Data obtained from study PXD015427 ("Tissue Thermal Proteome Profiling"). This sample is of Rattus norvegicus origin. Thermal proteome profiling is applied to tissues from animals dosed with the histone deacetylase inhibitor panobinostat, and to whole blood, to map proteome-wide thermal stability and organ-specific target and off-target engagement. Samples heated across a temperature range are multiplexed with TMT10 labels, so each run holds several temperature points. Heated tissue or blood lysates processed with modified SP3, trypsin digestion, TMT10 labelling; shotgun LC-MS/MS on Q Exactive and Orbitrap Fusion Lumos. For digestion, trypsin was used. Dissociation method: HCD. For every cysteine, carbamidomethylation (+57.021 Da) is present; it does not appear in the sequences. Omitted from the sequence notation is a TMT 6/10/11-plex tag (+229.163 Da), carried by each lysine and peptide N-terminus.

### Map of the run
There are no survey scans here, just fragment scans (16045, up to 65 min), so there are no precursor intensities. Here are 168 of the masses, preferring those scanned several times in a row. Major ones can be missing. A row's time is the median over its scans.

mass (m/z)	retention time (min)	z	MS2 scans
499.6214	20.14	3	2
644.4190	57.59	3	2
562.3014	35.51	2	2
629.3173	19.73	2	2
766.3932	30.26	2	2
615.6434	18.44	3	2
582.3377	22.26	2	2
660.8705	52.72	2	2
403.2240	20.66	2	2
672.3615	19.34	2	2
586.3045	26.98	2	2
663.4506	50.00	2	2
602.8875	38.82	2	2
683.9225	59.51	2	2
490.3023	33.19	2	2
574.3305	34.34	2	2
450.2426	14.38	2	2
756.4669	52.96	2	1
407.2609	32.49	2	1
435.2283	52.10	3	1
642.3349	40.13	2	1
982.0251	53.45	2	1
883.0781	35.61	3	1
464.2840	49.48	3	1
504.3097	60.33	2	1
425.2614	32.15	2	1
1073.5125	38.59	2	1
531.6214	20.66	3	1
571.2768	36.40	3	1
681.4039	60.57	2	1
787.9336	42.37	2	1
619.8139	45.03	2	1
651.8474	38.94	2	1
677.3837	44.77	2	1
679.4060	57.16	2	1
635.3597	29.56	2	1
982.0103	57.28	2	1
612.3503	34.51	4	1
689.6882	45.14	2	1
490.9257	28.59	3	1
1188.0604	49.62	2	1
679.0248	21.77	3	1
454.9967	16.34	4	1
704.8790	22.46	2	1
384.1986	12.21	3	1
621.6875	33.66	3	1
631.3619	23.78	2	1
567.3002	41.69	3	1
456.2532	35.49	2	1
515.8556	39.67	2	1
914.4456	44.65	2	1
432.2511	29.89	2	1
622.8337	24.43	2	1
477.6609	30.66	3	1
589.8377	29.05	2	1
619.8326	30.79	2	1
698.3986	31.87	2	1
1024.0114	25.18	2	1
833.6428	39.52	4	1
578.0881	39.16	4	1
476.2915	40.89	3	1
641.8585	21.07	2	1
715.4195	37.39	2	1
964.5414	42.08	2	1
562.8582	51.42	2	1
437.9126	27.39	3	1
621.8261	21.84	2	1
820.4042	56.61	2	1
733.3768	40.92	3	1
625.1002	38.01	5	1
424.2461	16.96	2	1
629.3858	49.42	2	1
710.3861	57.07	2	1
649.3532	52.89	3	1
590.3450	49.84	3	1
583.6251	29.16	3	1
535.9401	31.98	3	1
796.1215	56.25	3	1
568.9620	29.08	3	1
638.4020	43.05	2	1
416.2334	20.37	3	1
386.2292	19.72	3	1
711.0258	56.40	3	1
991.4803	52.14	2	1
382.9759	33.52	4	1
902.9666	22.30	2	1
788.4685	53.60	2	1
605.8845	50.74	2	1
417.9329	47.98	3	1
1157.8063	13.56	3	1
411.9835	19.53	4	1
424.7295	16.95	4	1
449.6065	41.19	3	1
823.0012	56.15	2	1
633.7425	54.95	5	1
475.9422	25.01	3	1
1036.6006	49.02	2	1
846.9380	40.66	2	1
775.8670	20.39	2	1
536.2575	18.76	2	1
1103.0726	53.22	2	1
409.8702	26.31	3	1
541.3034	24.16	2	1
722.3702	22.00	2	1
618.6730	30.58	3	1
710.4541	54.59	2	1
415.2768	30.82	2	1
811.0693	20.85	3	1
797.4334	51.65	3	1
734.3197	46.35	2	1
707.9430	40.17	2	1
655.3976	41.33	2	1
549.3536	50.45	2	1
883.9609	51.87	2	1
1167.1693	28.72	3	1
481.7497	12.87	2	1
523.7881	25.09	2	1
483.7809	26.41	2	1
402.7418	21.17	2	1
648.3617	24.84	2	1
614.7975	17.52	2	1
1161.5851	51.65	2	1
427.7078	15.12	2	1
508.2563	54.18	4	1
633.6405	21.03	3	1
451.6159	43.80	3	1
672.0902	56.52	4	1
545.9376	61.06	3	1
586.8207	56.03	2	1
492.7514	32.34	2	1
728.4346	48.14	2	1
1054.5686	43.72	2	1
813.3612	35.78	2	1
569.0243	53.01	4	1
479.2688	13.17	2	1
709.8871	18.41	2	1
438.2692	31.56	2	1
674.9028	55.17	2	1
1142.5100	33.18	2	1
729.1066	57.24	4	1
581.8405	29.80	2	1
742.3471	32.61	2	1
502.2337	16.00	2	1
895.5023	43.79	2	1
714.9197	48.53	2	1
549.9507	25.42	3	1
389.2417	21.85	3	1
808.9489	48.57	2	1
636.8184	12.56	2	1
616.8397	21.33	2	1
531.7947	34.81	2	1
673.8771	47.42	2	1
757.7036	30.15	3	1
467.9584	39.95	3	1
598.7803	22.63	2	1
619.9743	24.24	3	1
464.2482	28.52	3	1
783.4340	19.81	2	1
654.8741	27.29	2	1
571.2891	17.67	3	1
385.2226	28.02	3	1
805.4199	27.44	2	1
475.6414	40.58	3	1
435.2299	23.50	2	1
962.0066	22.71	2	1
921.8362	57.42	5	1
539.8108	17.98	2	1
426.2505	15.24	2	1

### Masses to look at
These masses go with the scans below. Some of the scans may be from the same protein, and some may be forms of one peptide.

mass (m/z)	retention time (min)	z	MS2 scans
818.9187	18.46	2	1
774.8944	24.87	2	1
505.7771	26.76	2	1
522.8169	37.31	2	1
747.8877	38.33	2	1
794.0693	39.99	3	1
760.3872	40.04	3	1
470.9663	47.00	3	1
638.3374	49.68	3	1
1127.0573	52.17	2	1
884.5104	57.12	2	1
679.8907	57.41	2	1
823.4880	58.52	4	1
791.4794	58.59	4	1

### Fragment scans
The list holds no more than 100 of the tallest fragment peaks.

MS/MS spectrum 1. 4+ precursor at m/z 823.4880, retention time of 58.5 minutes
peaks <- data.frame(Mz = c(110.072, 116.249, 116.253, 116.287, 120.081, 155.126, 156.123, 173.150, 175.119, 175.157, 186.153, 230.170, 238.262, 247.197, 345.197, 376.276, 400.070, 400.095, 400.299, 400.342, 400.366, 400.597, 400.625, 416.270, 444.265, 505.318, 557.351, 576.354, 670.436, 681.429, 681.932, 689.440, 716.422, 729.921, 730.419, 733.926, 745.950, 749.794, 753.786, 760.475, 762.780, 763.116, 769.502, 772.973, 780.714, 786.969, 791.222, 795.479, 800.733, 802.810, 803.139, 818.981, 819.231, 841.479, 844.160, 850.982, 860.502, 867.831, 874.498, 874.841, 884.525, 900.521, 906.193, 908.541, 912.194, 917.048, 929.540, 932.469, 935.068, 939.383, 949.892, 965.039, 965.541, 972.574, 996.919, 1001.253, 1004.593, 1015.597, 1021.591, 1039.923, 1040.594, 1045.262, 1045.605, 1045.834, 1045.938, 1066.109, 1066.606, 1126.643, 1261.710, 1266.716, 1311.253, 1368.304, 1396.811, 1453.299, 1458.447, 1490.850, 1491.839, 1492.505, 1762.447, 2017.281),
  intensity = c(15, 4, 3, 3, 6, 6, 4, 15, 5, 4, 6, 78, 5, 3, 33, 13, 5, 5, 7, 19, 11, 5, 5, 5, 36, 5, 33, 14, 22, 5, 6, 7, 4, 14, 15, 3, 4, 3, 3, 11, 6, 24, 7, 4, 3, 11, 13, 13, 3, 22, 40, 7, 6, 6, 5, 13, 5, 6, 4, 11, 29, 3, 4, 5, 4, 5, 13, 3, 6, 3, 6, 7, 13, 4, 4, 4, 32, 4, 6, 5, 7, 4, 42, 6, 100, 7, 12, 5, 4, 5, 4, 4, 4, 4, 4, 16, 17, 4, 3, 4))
Candidate sequences:
#1 DVIIVDCGKIEVEKPFAIAKE as its M+1 isotope | 99%
Source protein: Peptidyl-prolyl cis-trans isomerase B (Ppib, P24368)
Marked peaks:
ion	m/z
tag ion	230.170
y15(3+) M+1	803.139
b2	444.265
b1	345.197
b3	557.351
y7	1004.593
b6	884.525
b14(3+) M+1	763.116
y15(3+)	802.810
b4	670.436
b9(2+) M+1	730.419
b9(2+)	729.921
y3	576.354
y10(2+)	795.479
b11(2+)	850.982
b13(2+) M+1	965.541
y5	760.475
y10-NH3(2+)	786.969
b5	769.502
b13(2+)	965.039
y4	689.440
precursor-NH3(4+)	818.981
Imm-F	120.081
b14(3+)	762.780
b17(3+)	867.831
y8(2+) M+1	681.932
precursor-NH3(4+) M+1	819.231
a2	416.270
y2	505.318
y8(2+)	681.429
b16(3+)	844.160
y9(2+)	745.950
b12(2+)	900.521

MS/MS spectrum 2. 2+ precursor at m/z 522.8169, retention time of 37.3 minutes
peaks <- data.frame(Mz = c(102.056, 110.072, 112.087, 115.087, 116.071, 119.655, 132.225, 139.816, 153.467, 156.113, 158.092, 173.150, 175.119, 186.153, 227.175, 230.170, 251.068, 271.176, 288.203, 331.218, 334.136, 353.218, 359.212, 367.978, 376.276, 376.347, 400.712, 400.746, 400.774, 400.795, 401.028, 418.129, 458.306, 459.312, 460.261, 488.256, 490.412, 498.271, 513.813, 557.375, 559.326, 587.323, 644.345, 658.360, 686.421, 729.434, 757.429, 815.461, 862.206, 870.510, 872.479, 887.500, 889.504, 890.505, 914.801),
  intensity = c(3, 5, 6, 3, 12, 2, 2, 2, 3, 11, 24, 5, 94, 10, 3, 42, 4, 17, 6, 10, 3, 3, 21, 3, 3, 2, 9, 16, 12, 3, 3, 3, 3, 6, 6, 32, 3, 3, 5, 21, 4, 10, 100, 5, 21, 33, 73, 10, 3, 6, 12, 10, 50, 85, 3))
Candidate sequences:
#1 EEVGLIR | 98%
Source protein: Serine-protein kinase ATM (Atm, A0ABK0LQX5)
Marked peaks:
ion	m/z
b4	644.345
y1	175.119
b5	757.429
tag ion	230.170
a5	729.434
b2	488.256
y1-NH3	158.092
y6	686.421
b1	359.212
y5	557.375
y2-NH3	271.176
b3	587.323
a1	331.218
b6	870.510
y2	288.203
Imm-R-NH3	112.087
a2	460.261
precursor-H2O(2+)	513.813
a3	559.326
internal-LI	227.175
y4	458.306
Imm-E	102.056

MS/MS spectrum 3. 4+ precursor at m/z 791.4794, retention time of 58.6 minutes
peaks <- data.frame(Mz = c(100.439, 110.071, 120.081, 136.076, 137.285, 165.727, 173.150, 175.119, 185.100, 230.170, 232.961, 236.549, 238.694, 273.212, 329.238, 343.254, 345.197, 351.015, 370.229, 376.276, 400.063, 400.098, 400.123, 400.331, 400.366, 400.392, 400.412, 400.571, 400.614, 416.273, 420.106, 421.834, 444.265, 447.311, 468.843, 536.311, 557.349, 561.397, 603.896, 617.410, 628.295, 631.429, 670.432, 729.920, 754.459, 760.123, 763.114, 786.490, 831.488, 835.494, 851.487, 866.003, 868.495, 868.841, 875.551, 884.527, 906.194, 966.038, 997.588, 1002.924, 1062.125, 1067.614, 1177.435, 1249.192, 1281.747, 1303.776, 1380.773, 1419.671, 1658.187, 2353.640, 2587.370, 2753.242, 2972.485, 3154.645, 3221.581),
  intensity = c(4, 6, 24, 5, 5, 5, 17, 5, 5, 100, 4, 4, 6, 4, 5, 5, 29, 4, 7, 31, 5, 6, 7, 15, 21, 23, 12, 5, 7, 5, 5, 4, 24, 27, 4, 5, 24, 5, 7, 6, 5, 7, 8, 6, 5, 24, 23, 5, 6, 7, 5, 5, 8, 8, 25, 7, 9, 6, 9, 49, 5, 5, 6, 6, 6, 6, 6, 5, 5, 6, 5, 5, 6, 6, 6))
Candidate sequences:
#1 DVIIVDCGKIEVEKPFAIAK as its M+2 isotope | 99%
Source protein: Peptidyl-prolyl cis-trans isomerase B (Ppib, P24368)
Marked peaks:
ion	m/z
tag ion	230.170
y1	376.276
b1	345.197
y2	447.311
y6	875.551
Imm-F	120.081
b2	444.265
b3	557.349
y17(3+)	868.841
b4	670.432
b6	884.527
y4	631.429
b9(2+)	729.920
a2	416.273

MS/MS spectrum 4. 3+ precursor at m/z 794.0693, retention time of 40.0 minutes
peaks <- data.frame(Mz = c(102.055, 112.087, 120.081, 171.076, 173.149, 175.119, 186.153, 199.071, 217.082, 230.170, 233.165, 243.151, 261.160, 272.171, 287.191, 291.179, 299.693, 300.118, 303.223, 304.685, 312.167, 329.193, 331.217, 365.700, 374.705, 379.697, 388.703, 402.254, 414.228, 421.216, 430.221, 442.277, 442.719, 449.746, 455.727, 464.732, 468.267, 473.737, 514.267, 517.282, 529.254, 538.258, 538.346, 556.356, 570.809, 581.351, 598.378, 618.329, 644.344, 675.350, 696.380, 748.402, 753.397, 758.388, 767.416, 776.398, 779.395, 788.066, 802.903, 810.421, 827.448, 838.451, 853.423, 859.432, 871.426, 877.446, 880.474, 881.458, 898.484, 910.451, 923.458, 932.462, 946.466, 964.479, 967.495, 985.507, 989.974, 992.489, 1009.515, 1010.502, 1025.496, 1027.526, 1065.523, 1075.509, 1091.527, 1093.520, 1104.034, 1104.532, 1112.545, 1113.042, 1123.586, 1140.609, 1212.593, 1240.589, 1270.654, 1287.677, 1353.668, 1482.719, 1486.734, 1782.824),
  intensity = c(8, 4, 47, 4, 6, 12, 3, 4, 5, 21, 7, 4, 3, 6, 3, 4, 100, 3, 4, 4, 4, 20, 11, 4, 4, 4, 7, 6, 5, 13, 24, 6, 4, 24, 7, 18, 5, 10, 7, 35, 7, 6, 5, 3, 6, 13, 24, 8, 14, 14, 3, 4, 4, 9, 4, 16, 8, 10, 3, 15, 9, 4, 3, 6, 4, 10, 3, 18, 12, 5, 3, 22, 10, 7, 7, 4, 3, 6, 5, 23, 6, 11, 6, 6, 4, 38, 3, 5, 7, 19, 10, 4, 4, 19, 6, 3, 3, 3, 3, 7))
Candidate sequences:
#1 TADTGTTSEFIEAGGDIRGPR | 99%
Source protein: Fibrinogen alpha chain (Fga, P06399)
Marked peaks:
ion	m/z
y5(2+)	299.693
Imm-F	120.081
b9	1093.520
b3	517.282
y9(2+)	449.746
y5	598.378
y10-NH3	1010.502
y18(2+)	932.462
tag ion	230.170
y3	329.193
b10	1240.589
y9-NH3	881.458
b6	776.398
y8-NH3	810.421
b5	675.350
y12(2+)	644.344
y5-NH3	581.351
y1	175.119
y9	898.484
b1	331.217
y10	1027.526
b8-H2O	946.466
b7	877.446
y11-NH3	1123.586
precursor-H2O(3+)	788.066
b6-H2O	758.388
y8	827.448
b4	618.329
Imm-E	102.055
y10(2+)	514.267
b8	964.479
internal-FI-CO	233.165
b16	1782.824
y12-NH3	1270.654
y20(2+)	1025.496
b9-H2O	1075.509
a9	1065.523
b7-H2O	859.432
b2	402.254
y11(2+)	570.809
y2	272.171
internal-DT	217.082
y8(2+)	414.228
y4-NH3	468.267
y10-H2O	1009.515
y4(2+)	243.151
Imm-R-NH3	112.087
a1	303.223
y11	1140.609
internal-DT-H2O	199.071
y7-NH3	753.397
a6	748.402
a10	1212.593
y3-NH3	312.167
y5-NH3(2+)	291.179
y15(2+)	802.903
b12	1482.719
y19(2+)	989.974
y14-NH3	1486.734
b11	1353.668
internal-FI	261.160
y9-H2O	880.474
y12	1287.677
y6-NH3	696.380
y16(2+)	853.423
y18-H2O(2+)	923.458

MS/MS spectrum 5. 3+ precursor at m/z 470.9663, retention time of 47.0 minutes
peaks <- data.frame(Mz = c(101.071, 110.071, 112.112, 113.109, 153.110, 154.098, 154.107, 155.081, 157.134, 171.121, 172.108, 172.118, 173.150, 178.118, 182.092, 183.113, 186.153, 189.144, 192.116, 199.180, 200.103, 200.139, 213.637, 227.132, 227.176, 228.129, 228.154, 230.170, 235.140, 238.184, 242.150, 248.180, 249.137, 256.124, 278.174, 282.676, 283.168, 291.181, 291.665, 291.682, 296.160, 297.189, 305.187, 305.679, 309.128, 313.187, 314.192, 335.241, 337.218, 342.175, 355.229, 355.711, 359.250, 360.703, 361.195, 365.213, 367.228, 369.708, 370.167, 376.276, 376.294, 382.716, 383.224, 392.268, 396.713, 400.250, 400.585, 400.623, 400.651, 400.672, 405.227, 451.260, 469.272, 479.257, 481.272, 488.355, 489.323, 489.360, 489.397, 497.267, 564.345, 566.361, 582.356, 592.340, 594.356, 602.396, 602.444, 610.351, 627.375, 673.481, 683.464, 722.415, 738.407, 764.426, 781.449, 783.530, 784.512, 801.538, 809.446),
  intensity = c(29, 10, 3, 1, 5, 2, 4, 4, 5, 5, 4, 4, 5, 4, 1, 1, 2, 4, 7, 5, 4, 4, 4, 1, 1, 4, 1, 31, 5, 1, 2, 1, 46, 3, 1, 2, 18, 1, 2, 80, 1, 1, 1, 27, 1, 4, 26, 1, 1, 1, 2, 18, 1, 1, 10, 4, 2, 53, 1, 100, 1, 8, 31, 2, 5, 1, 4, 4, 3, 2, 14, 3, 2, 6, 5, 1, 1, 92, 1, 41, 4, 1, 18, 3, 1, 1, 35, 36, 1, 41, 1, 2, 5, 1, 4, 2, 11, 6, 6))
Candidate sequences:
#1 H[+15.9949]NIQALLK | 90%
Source protein: cAMP-dependent protein kinase type I-alpha regulatory subunit (Prkar1a, P09456)
Marked peaks:
ion	m/z
y1	376.276
y2	489.360
b4(2+)	369.708
b2(2+)	249.137
b2	497.267
y4	673.481
b3	610.351
y3	602.444
b1	383.224
tag ion	230.170
Imm-Q	101.071
b3(2+)	305.679
a3	582.356
b5(2+)	405.227
y5-NH3	784.512
b4-NH3(2+)	361.195
Imm-H	110.071
b1(2+)	192.116
b2-H2O	479.257
b5	809.446
y5	801.538
b4	738.407
internal-LL-CO	199.180
b5-NH3(2+)	396.713
internal-QA	200.103
internal-QA-CO	172.108
a5	781.449
internal-IQA	313.187
b3-H2O	592.340
a2	469.272
internal-IQ	242.150
a1	355.229
b4-H2O(2+)	360.703
internal-LL	227.176
y1-NH3	359.250

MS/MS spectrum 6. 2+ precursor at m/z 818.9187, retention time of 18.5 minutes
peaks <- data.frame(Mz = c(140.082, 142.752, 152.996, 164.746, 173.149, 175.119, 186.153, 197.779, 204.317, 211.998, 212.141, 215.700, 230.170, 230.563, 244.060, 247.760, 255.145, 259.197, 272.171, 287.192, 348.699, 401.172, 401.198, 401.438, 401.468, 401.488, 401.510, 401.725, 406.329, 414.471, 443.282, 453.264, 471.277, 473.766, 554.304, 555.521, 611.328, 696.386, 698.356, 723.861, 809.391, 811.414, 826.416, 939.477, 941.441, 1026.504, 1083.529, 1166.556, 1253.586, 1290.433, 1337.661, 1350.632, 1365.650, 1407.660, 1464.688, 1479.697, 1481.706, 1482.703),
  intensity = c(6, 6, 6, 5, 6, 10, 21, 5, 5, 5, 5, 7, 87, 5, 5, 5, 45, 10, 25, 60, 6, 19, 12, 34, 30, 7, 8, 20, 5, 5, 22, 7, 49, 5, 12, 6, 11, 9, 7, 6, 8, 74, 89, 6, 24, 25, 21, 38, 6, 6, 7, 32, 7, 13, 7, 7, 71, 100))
Candidate sequences:
#1 GPSPQDQSGPGGAPR | 99%
Source protein: CLPTM1 regulator of GABA type A receptor forward trafficking (Clptm1, A0ABK0M049)
Marked peaks:
ion	m/z
y9	826.416
tag ion	230.170
b6	811.414
b1	287.192
b3	471.277
y2-NH3	255.145
y12	1166.556
y14	1350.632
b8	1026.504
y2	272.171
y10	941.441
a3	443.282
b9	1083.529
y6	554.304
y7	611.328
y1	175.119
a1	259.197
b5	696.386
y9-NH3	809.391
a13	1337.661
b13	1365.650
y8	698.356
b3-H2O	453.264
y13	1253.586
b7	939.477

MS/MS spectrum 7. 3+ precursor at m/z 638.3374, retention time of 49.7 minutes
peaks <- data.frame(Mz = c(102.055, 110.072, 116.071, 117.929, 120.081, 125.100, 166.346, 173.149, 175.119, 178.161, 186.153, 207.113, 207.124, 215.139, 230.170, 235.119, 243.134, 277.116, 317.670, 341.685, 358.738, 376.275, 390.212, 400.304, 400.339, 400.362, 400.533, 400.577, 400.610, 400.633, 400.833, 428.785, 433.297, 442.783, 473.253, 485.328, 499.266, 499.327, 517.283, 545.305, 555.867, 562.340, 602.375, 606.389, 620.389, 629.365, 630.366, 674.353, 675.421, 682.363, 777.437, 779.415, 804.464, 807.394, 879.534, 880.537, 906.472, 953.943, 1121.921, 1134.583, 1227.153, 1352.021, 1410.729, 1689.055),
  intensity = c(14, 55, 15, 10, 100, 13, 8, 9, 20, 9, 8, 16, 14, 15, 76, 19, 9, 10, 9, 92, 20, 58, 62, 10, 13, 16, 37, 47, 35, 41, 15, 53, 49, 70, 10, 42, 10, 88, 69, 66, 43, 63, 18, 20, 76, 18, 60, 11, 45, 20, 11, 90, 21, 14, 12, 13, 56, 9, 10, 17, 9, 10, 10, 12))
Candidate sequences:
#1 GETIFEIDPHLQER | 99%
Source protein: Suppressor of fused homolog (Sufu, A0A8I6A606)
Marked peaks:
ion	m/z
Imm-F	120.081
y5(2+)	341.685
y6	779.415
tag ion	230.170
b3	517.283
y4	545.305
y6(2+)	390.212
b4	630.366
b6	906.472
Imm-H	110.072
y5	682.363
y1	175.119
a4	602.375
b8	1134.583
Imm-E	102.055
b5	777.437
b3-H2O	499.266

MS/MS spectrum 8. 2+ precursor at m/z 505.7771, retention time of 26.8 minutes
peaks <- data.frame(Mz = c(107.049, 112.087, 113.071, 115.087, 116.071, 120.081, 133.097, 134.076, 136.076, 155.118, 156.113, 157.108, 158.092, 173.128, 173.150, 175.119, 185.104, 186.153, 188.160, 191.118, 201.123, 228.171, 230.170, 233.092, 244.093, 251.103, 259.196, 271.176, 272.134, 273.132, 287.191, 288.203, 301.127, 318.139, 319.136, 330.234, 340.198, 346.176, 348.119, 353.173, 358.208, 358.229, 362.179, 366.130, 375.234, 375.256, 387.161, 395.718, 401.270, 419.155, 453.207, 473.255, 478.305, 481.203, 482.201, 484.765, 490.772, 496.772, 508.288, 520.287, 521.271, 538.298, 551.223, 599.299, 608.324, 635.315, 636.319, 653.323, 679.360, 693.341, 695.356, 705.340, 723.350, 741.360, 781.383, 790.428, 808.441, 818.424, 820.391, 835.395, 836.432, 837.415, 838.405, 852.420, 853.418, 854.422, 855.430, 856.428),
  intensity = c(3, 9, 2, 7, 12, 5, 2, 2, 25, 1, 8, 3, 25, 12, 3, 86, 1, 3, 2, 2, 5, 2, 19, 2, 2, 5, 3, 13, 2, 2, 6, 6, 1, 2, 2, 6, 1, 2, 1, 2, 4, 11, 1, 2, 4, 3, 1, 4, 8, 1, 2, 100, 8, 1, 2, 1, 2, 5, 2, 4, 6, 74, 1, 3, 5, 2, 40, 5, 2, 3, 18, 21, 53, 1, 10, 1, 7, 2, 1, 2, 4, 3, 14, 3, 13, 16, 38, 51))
Candidate sequences:
#1 GADYSLR | 99%
Source protein: a variant or close relative of Fibrinogen alpha chain (Fga, P06399)
Marked peaks:
ion	m/z
b3	473.255
y1	175.119
y4	538.298
b5	723.350
b4	636.319
y1-NH3	158.092
Imm-Y	136.076
b5-H2O	705.340
tag ion	230.170
a5	695.356
y2-NH3	271.176
internal-SL-CO	173.128
b2	358.229
Imm-R-NH3	112.087
a6	808.441
y2	288.203
b1	287.191
a2	330.234
y4-NH3	521.271
a4	608.324
internal-YS	251.103
internal-SL	201.123
precursor-H2O(2+)	496.772
y5	653.323
b6	836.432
y3-NH3	358.208
y3	375.234
y4-H2O	520.287
a1	259.196
y1-H2O	157.108
internal-DYS	366.130
b6-H2O	818.424
y5-H2O	635.315
internal-YS-H2O	233.092
internal-DYS-H2O	348.119

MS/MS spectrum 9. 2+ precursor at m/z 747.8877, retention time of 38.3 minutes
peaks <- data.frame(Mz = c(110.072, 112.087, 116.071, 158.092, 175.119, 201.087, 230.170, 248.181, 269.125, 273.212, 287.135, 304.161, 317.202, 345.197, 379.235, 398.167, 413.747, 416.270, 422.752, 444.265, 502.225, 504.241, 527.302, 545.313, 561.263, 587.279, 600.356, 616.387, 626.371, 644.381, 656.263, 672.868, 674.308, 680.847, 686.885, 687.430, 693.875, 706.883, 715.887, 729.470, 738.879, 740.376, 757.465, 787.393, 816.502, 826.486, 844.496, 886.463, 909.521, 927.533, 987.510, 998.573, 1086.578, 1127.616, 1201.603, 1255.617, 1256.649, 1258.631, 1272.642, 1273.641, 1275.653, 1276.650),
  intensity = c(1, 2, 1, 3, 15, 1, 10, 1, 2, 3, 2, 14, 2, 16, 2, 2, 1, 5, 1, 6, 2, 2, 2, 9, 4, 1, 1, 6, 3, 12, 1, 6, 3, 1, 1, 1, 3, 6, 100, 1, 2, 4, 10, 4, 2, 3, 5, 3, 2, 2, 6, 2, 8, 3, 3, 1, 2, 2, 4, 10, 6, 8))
Candidate sequences:
#1 DVTVLSM[+15.9949]AEER | 99%
Source protein: Zinc finger protein 638 (Zfp638, A0ABK0LYF2)
Marked peaks:
ion	m/z
precursor-CH4SO(2+)	715.887
b1	345.197
y1	175.119
y2	304.161
b4	644.381
tag ion	230.170
b5	757.465
b3	545.313
y10-CH4SO	1086.578
a4	616.387
y9-CH4SO	987.510
b2	444.265
b6	844.496
a2	416.270
y7-CH4SO	787.393
y1-NH3	158.092
y8-CH4SO	886.463
b9-CH4SO	1127.616
y6-CH4SO	674.308
b4-H2O	626.371
b6-H2O	826.486
y2-NH3	287.135
a1	317.202
b8-CH4SO	998.573
y4	504.241
b7-CH4SO	927.533
b10-CH4SO	1256.649
Imm-R-NH3	112.087
a6	816.502
b3-H2O	527.302
precursor-H2O(2+)	738.879
y5-CH4SO	587.279
a5	729.470

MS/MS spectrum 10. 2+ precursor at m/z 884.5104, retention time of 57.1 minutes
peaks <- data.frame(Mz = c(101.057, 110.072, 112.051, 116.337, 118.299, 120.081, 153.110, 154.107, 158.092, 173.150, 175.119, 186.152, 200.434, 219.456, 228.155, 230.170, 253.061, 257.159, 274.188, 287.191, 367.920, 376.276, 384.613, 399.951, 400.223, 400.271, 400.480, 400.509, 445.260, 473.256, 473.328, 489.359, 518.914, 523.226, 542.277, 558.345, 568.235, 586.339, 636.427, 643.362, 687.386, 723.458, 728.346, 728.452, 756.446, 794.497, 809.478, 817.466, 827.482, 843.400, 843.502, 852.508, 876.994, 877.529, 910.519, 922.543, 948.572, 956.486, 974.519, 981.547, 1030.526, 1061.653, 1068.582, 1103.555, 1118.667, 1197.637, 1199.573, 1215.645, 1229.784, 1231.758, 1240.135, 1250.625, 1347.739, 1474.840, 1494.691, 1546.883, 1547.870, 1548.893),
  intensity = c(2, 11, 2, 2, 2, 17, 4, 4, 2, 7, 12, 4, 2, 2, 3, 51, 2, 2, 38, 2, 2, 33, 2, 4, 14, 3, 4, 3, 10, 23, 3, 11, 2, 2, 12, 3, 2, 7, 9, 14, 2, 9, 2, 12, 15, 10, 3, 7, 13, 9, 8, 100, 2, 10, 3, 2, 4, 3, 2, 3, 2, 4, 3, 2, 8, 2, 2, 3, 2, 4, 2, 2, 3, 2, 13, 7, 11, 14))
Candidate sequences:
#1 GGELGLAM[+15.9949]ASFLK | 99%
Source protein: Acyl-coenzyme A thioesterase 1 (Acot1, O88267) (or a close relative)
Marked peaks:
ion	m/z
precursor-CH4SO(2+)	852.508
tag ion	230.170
y1	376.276
b3	473.256
Imm-F	120.081
b6	756.446
b5	643.362
b7	827.482
a6	728.452
y2	489.359
a3	445.260
y6-CH4SO	877.529
y5	794.497
y4	723.458
y3	636.427
b4	586.339
y7-CH4SO	948.572
y10-CH4SO	1231.758
y8-CH4SO	1061.653
b8-CH4SO	910.519
b10-CH4SO	1068.582
a4	558.345
b7-H2O	809.478
b1	287.191
b8	974.519

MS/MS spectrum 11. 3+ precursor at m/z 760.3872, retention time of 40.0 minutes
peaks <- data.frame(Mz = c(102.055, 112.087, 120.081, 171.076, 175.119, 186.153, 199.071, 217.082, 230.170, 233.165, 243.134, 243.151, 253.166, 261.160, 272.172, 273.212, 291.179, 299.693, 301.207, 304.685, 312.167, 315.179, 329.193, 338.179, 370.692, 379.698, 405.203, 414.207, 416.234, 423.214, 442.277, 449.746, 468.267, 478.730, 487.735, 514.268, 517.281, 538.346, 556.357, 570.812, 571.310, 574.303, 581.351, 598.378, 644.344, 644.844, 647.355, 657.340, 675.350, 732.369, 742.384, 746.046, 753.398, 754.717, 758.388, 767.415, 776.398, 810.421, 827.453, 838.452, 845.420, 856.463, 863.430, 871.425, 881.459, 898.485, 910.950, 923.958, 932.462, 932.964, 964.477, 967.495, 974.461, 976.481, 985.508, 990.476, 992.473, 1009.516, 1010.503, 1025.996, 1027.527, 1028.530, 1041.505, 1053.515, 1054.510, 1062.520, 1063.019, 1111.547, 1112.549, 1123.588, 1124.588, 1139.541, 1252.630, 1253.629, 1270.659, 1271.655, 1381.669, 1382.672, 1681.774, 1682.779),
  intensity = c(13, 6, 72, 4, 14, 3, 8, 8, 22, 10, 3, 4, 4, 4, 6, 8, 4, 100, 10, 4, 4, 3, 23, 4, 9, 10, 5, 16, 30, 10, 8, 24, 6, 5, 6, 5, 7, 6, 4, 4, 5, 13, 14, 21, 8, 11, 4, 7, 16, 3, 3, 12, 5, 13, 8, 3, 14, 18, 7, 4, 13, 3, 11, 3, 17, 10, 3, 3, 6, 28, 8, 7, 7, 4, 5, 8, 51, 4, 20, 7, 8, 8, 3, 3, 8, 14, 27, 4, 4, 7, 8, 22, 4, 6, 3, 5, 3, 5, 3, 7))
Against scan 4, the neutral mass is about 101.05 Da lighter. Recurring here: that scan's y8, y9, y9(2+), y10, y10(2+), y11(2+), y12(2+) and y18(2+). Shifted by that mass: that scan's b2 to 301.207 (b1 here), b3 to 416.234 (b2 here), b4 to 517.281 (b3 here), b5 to 574.303 (b4 here), b6 to 675.350 (b5 here).
Candidate sequences:
#1 ADTGTTSEFIEAGGDIRGPR | 99%
Source protein: Fibrinogen alpha chain (Fga, P06399)
Marked peaks:
ion	m/z
y5(2+)	299.693
Imm-F	120.081
b8	992.473
b2	416.234
y9(2+)	449.746
y3	329.193
tag ion	230.170
b9	1139.541
y5	598.378
y10-NH3	1010.503
y8-NH3	810.421
y9-NH3	881.459
b5	675.350
y5-NH3	581.351
y1	175.119
b6	776.398
Imm-E	102.055
b7-H2O	845.420
precursor-NH3(3+)	754.717
b4	574.303
b7	863.430
y12(2+) M+1	644.844
y9	898.485
b1	301.207
internal-FI-CO	233.165
y10 M+1	1028.530
y10	1027.527
a8	964.477
internal-DT-H2O	199.071
y11-NH3 M+1	1124.588
internal-DT	217.082
a1	273.212
y12(2+)	644.344
b6-H2O	758.388
y11-NH3	1123.588
b8-H2O	974.461
b5-H2O	657.340
b3	517.281
y8	827.453
y18(2+)	932.462
y2	272.172
Imm-R-NH3	112.087
y4-NH3	468.267
b10 M+1	1253.629
y7-NH3	753.398
y10(2+)	514.268
y11(2+) M+1	571.310
y3-NH3	312.167
internal-FI	261.160
y10-H2O	1009.516
a9 M+1	1112.549
a9	1111.547
a5	647.355
y4(2+)	243.151
y5-NH3(2+)	291.179
b10	1252.630
y11(2+)	570.812
internal-IE	243.134
b11	1381.669
y12-NH3	1270.659
b15	1681.774

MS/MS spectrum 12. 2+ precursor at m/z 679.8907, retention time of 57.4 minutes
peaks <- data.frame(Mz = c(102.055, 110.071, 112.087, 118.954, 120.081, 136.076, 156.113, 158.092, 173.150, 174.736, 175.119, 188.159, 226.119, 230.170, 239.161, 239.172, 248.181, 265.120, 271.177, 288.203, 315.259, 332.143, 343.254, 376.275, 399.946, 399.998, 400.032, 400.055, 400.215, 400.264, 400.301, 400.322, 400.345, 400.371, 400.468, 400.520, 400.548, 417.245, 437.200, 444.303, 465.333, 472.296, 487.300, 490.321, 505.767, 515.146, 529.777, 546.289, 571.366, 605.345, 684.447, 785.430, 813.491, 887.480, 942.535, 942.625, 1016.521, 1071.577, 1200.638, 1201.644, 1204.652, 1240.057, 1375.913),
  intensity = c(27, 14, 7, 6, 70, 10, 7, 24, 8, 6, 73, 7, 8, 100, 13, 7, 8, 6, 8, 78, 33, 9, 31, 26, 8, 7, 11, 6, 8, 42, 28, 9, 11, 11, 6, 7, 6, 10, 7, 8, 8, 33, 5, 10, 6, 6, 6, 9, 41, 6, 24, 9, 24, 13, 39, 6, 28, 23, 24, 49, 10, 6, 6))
Candidate sequences:
#1 IEVLEEELR | 99%
Source protein: Desmoplakin (Dsp, F1LMV6)
Marked peaks:
ion	m/z
tag ion	230.170
y2	288.203
y1	175.119
b3	571.366
b6	942.535
a1	315.259
b2	472.296
b1	343.254
y8	1016.521
Imm-E	102.055
b5	813.491
y1-NH3	158.092
b4	684.447
b7	1071.577
y7	887.480
y3	417.245
y4	546.289
y3-NH3	400.215
y2-NH3	271.177
a2	444.303
Imm-R-NH3	112.087

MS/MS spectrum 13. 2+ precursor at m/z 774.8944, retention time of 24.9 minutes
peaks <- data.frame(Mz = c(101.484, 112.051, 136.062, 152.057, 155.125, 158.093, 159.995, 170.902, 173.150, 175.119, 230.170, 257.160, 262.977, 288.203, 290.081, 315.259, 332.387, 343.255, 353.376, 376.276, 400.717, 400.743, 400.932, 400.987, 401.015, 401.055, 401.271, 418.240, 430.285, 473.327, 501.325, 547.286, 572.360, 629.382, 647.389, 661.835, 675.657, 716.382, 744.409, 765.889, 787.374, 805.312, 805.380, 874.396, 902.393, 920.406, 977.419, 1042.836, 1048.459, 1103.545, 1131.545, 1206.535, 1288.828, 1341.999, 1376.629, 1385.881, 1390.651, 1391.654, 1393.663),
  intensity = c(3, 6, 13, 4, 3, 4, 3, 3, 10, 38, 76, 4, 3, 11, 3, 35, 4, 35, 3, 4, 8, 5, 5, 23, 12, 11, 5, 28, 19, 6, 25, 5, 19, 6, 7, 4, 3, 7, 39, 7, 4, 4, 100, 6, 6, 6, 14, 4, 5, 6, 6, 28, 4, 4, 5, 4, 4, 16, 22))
Candidate sequences:
#1 ISAAGN[+0.9840]SGNESGVR | 99%
Source protein: Interferon-induced helicase C domain-containing protein 1 (Ifih1, A6HLW0)
Marked peaks:
ion	m/z
y8	805.380
tag ion	230.170
b6	744.409
y1	175.119
b1	343.255
a1	315.259
y4	418.240
y13	1206.535
b3	501.325
b2	430.285
b4	572.360
y10	977.419
precursor-H2O(2+)	765.889
b5	629.382
a10	1103.545
b10	1131.545
y9-H2O	902.393
y9	920.406
a3	473.327
y5	547.286
y11	1048.459
y8-H2O	787.374
y2-NH3	257.160
y1-NH3	158.093

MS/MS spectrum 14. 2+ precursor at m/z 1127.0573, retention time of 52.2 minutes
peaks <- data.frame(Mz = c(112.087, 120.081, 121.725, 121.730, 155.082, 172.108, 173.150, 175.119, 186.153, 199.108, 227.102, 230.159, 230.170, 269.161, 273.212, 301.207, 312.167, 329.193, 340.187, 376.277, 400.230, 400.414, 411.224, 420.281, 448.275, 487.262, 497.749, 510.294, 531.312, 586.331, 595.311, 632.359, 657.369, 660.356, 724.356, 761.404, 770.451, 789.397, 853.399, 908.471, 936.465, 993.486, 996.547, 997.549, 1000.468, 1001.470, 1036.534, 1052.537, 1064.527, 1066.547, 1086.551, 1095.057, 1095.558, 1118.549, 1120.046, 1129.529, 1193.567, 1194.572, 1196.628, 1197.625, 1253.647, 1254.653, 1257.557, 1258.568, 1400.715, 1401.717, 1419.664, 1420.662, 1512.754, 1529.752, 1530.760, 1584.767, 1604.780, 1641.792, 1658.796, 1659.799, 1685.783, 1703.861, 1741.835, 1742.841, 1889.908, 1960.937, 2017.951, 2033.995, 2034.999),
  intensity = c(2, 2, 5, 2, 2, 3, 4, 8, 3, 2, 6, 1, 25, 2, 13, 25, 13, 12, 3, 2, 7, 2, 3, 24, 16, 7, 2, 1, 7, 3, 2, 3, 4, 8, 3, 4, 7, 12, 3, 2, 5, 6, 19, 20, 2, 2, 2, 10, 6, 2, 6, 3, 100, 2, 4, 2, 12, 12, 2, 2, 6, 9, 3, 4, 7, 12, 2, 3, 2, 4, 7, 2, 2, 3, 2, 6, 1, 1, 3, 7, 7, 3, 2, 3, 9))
Candidate sequences:
#1 AFM[+15.9949]EEFGAEPELAVSAPGR | 99%
Source protein: Galactokinase (Galk1, A0A8I6ARU6)
Marked peaks:
ion	m/z
tag ion	230.170
b1	301.207
a2	420.281
y10 M+1	997.549
y10	996.547
b2	448.275
y3-NH3	312.167
a1	273.212
y14 M+1	1401.717
b9-CH4SO M+1	1194.572
b9-CH4SO	1193.567
b5-CH4SO	789.397
y3	329.193
y13 M+1	1254.653
y1	175.119
b4-CH4SO	660.356
y5	487.262
y14	1400.715
y4	400.230
y8	770.451
y15 M+1	1530.760
b3-CH4SO	531.312
y13	1253.647
b7-CH4SO	993.486
b8-CH4SO	1064.527
b6-CH4SO	936.465
b9 M+1	1258.568
y7	657.369
y15	1529.752
b11-CH4SO M+1	1420.662
internal-PELA	411.224
precursor-CH4SO(2+)	1095.057
b9	1257.557
y6	586.331
y17-CH4SO	1741.835
internal-PEL	340.187
b5	853.399
b4	724.356
Imm-F	120.081
y12 M+1	1197.625
y12	1196.628
Imm-R-NH3	112.087
b11-CH4SO	1419.664
b6 M+1	1001.470
b3	595.311
precursor-NH3(2+)	1118.549
y16	1658.796
b6	1000.468
internal-PELAV	510.294

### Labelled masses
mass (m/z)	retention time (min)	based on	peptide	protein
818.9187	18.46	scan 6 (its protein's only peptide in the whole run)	GPSPQDQSGPGGAPR	Clptm1 (rests on one peptide)
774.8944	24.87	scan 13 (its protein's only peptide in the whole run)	ISAAGN[+0.9840]SGNESGVR	Ifih1 (rests on one peptide)
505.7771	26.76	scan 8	GADYSLR	a variant or close relative of Fga
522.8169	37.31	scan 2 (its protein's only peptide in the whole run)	EEVGLIR	Atm (rests on one peptide)
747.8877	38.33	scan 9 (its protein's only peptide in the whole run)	DVTVLSM[+15.9949]AEER	Zfp638 (rests on one peptide)
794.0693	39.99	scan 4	TADTGTTSEFIEAGGDIRGPR	Fga
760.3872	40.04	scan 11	ADTGTTSEFIEAGGDIRGPR	Fga
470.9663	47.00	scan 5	H[+15.9949]NIQALLK	Prkar1a
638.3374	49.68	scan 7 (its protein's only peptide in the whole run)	GETIFEIDPHLQER	Sufu (rests on one peptide)
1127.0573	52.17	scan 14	AFM[+15.9949]EEFGAEPELAVSAPGR	Galk1
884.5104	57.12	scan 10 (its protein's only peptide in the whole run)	GGELGLAM[+15.9949]ASFLK	Acot1 (or a close relative) (rests on one peptide)
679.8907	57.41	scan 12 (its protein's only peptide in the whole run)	IEVLEEELR	Dsp (rests on one peptide)
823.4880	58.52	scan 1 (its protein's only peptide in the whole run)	DVIIVDCGKIEVEKPFAIAKE as its M+1 isotope	Ppib (rests on one peptide)
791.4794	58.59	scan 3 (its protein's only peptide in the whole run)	DVIIVDCGKIEVEKPFAIAK as its M+2 isotope	Ppib (rests on one peptide)

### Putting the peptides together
- Scans 1 and 3: 2 peptides of Peptidyl-prolyl cis-trans isomerase B (Ppib, P24368). These scans cover residues 196-216 of its 216 residues.
- Scans 4, 8 and 11: 3 peptides of Fibrinogen alpha chain (Fga, P06399) or of its close relatives.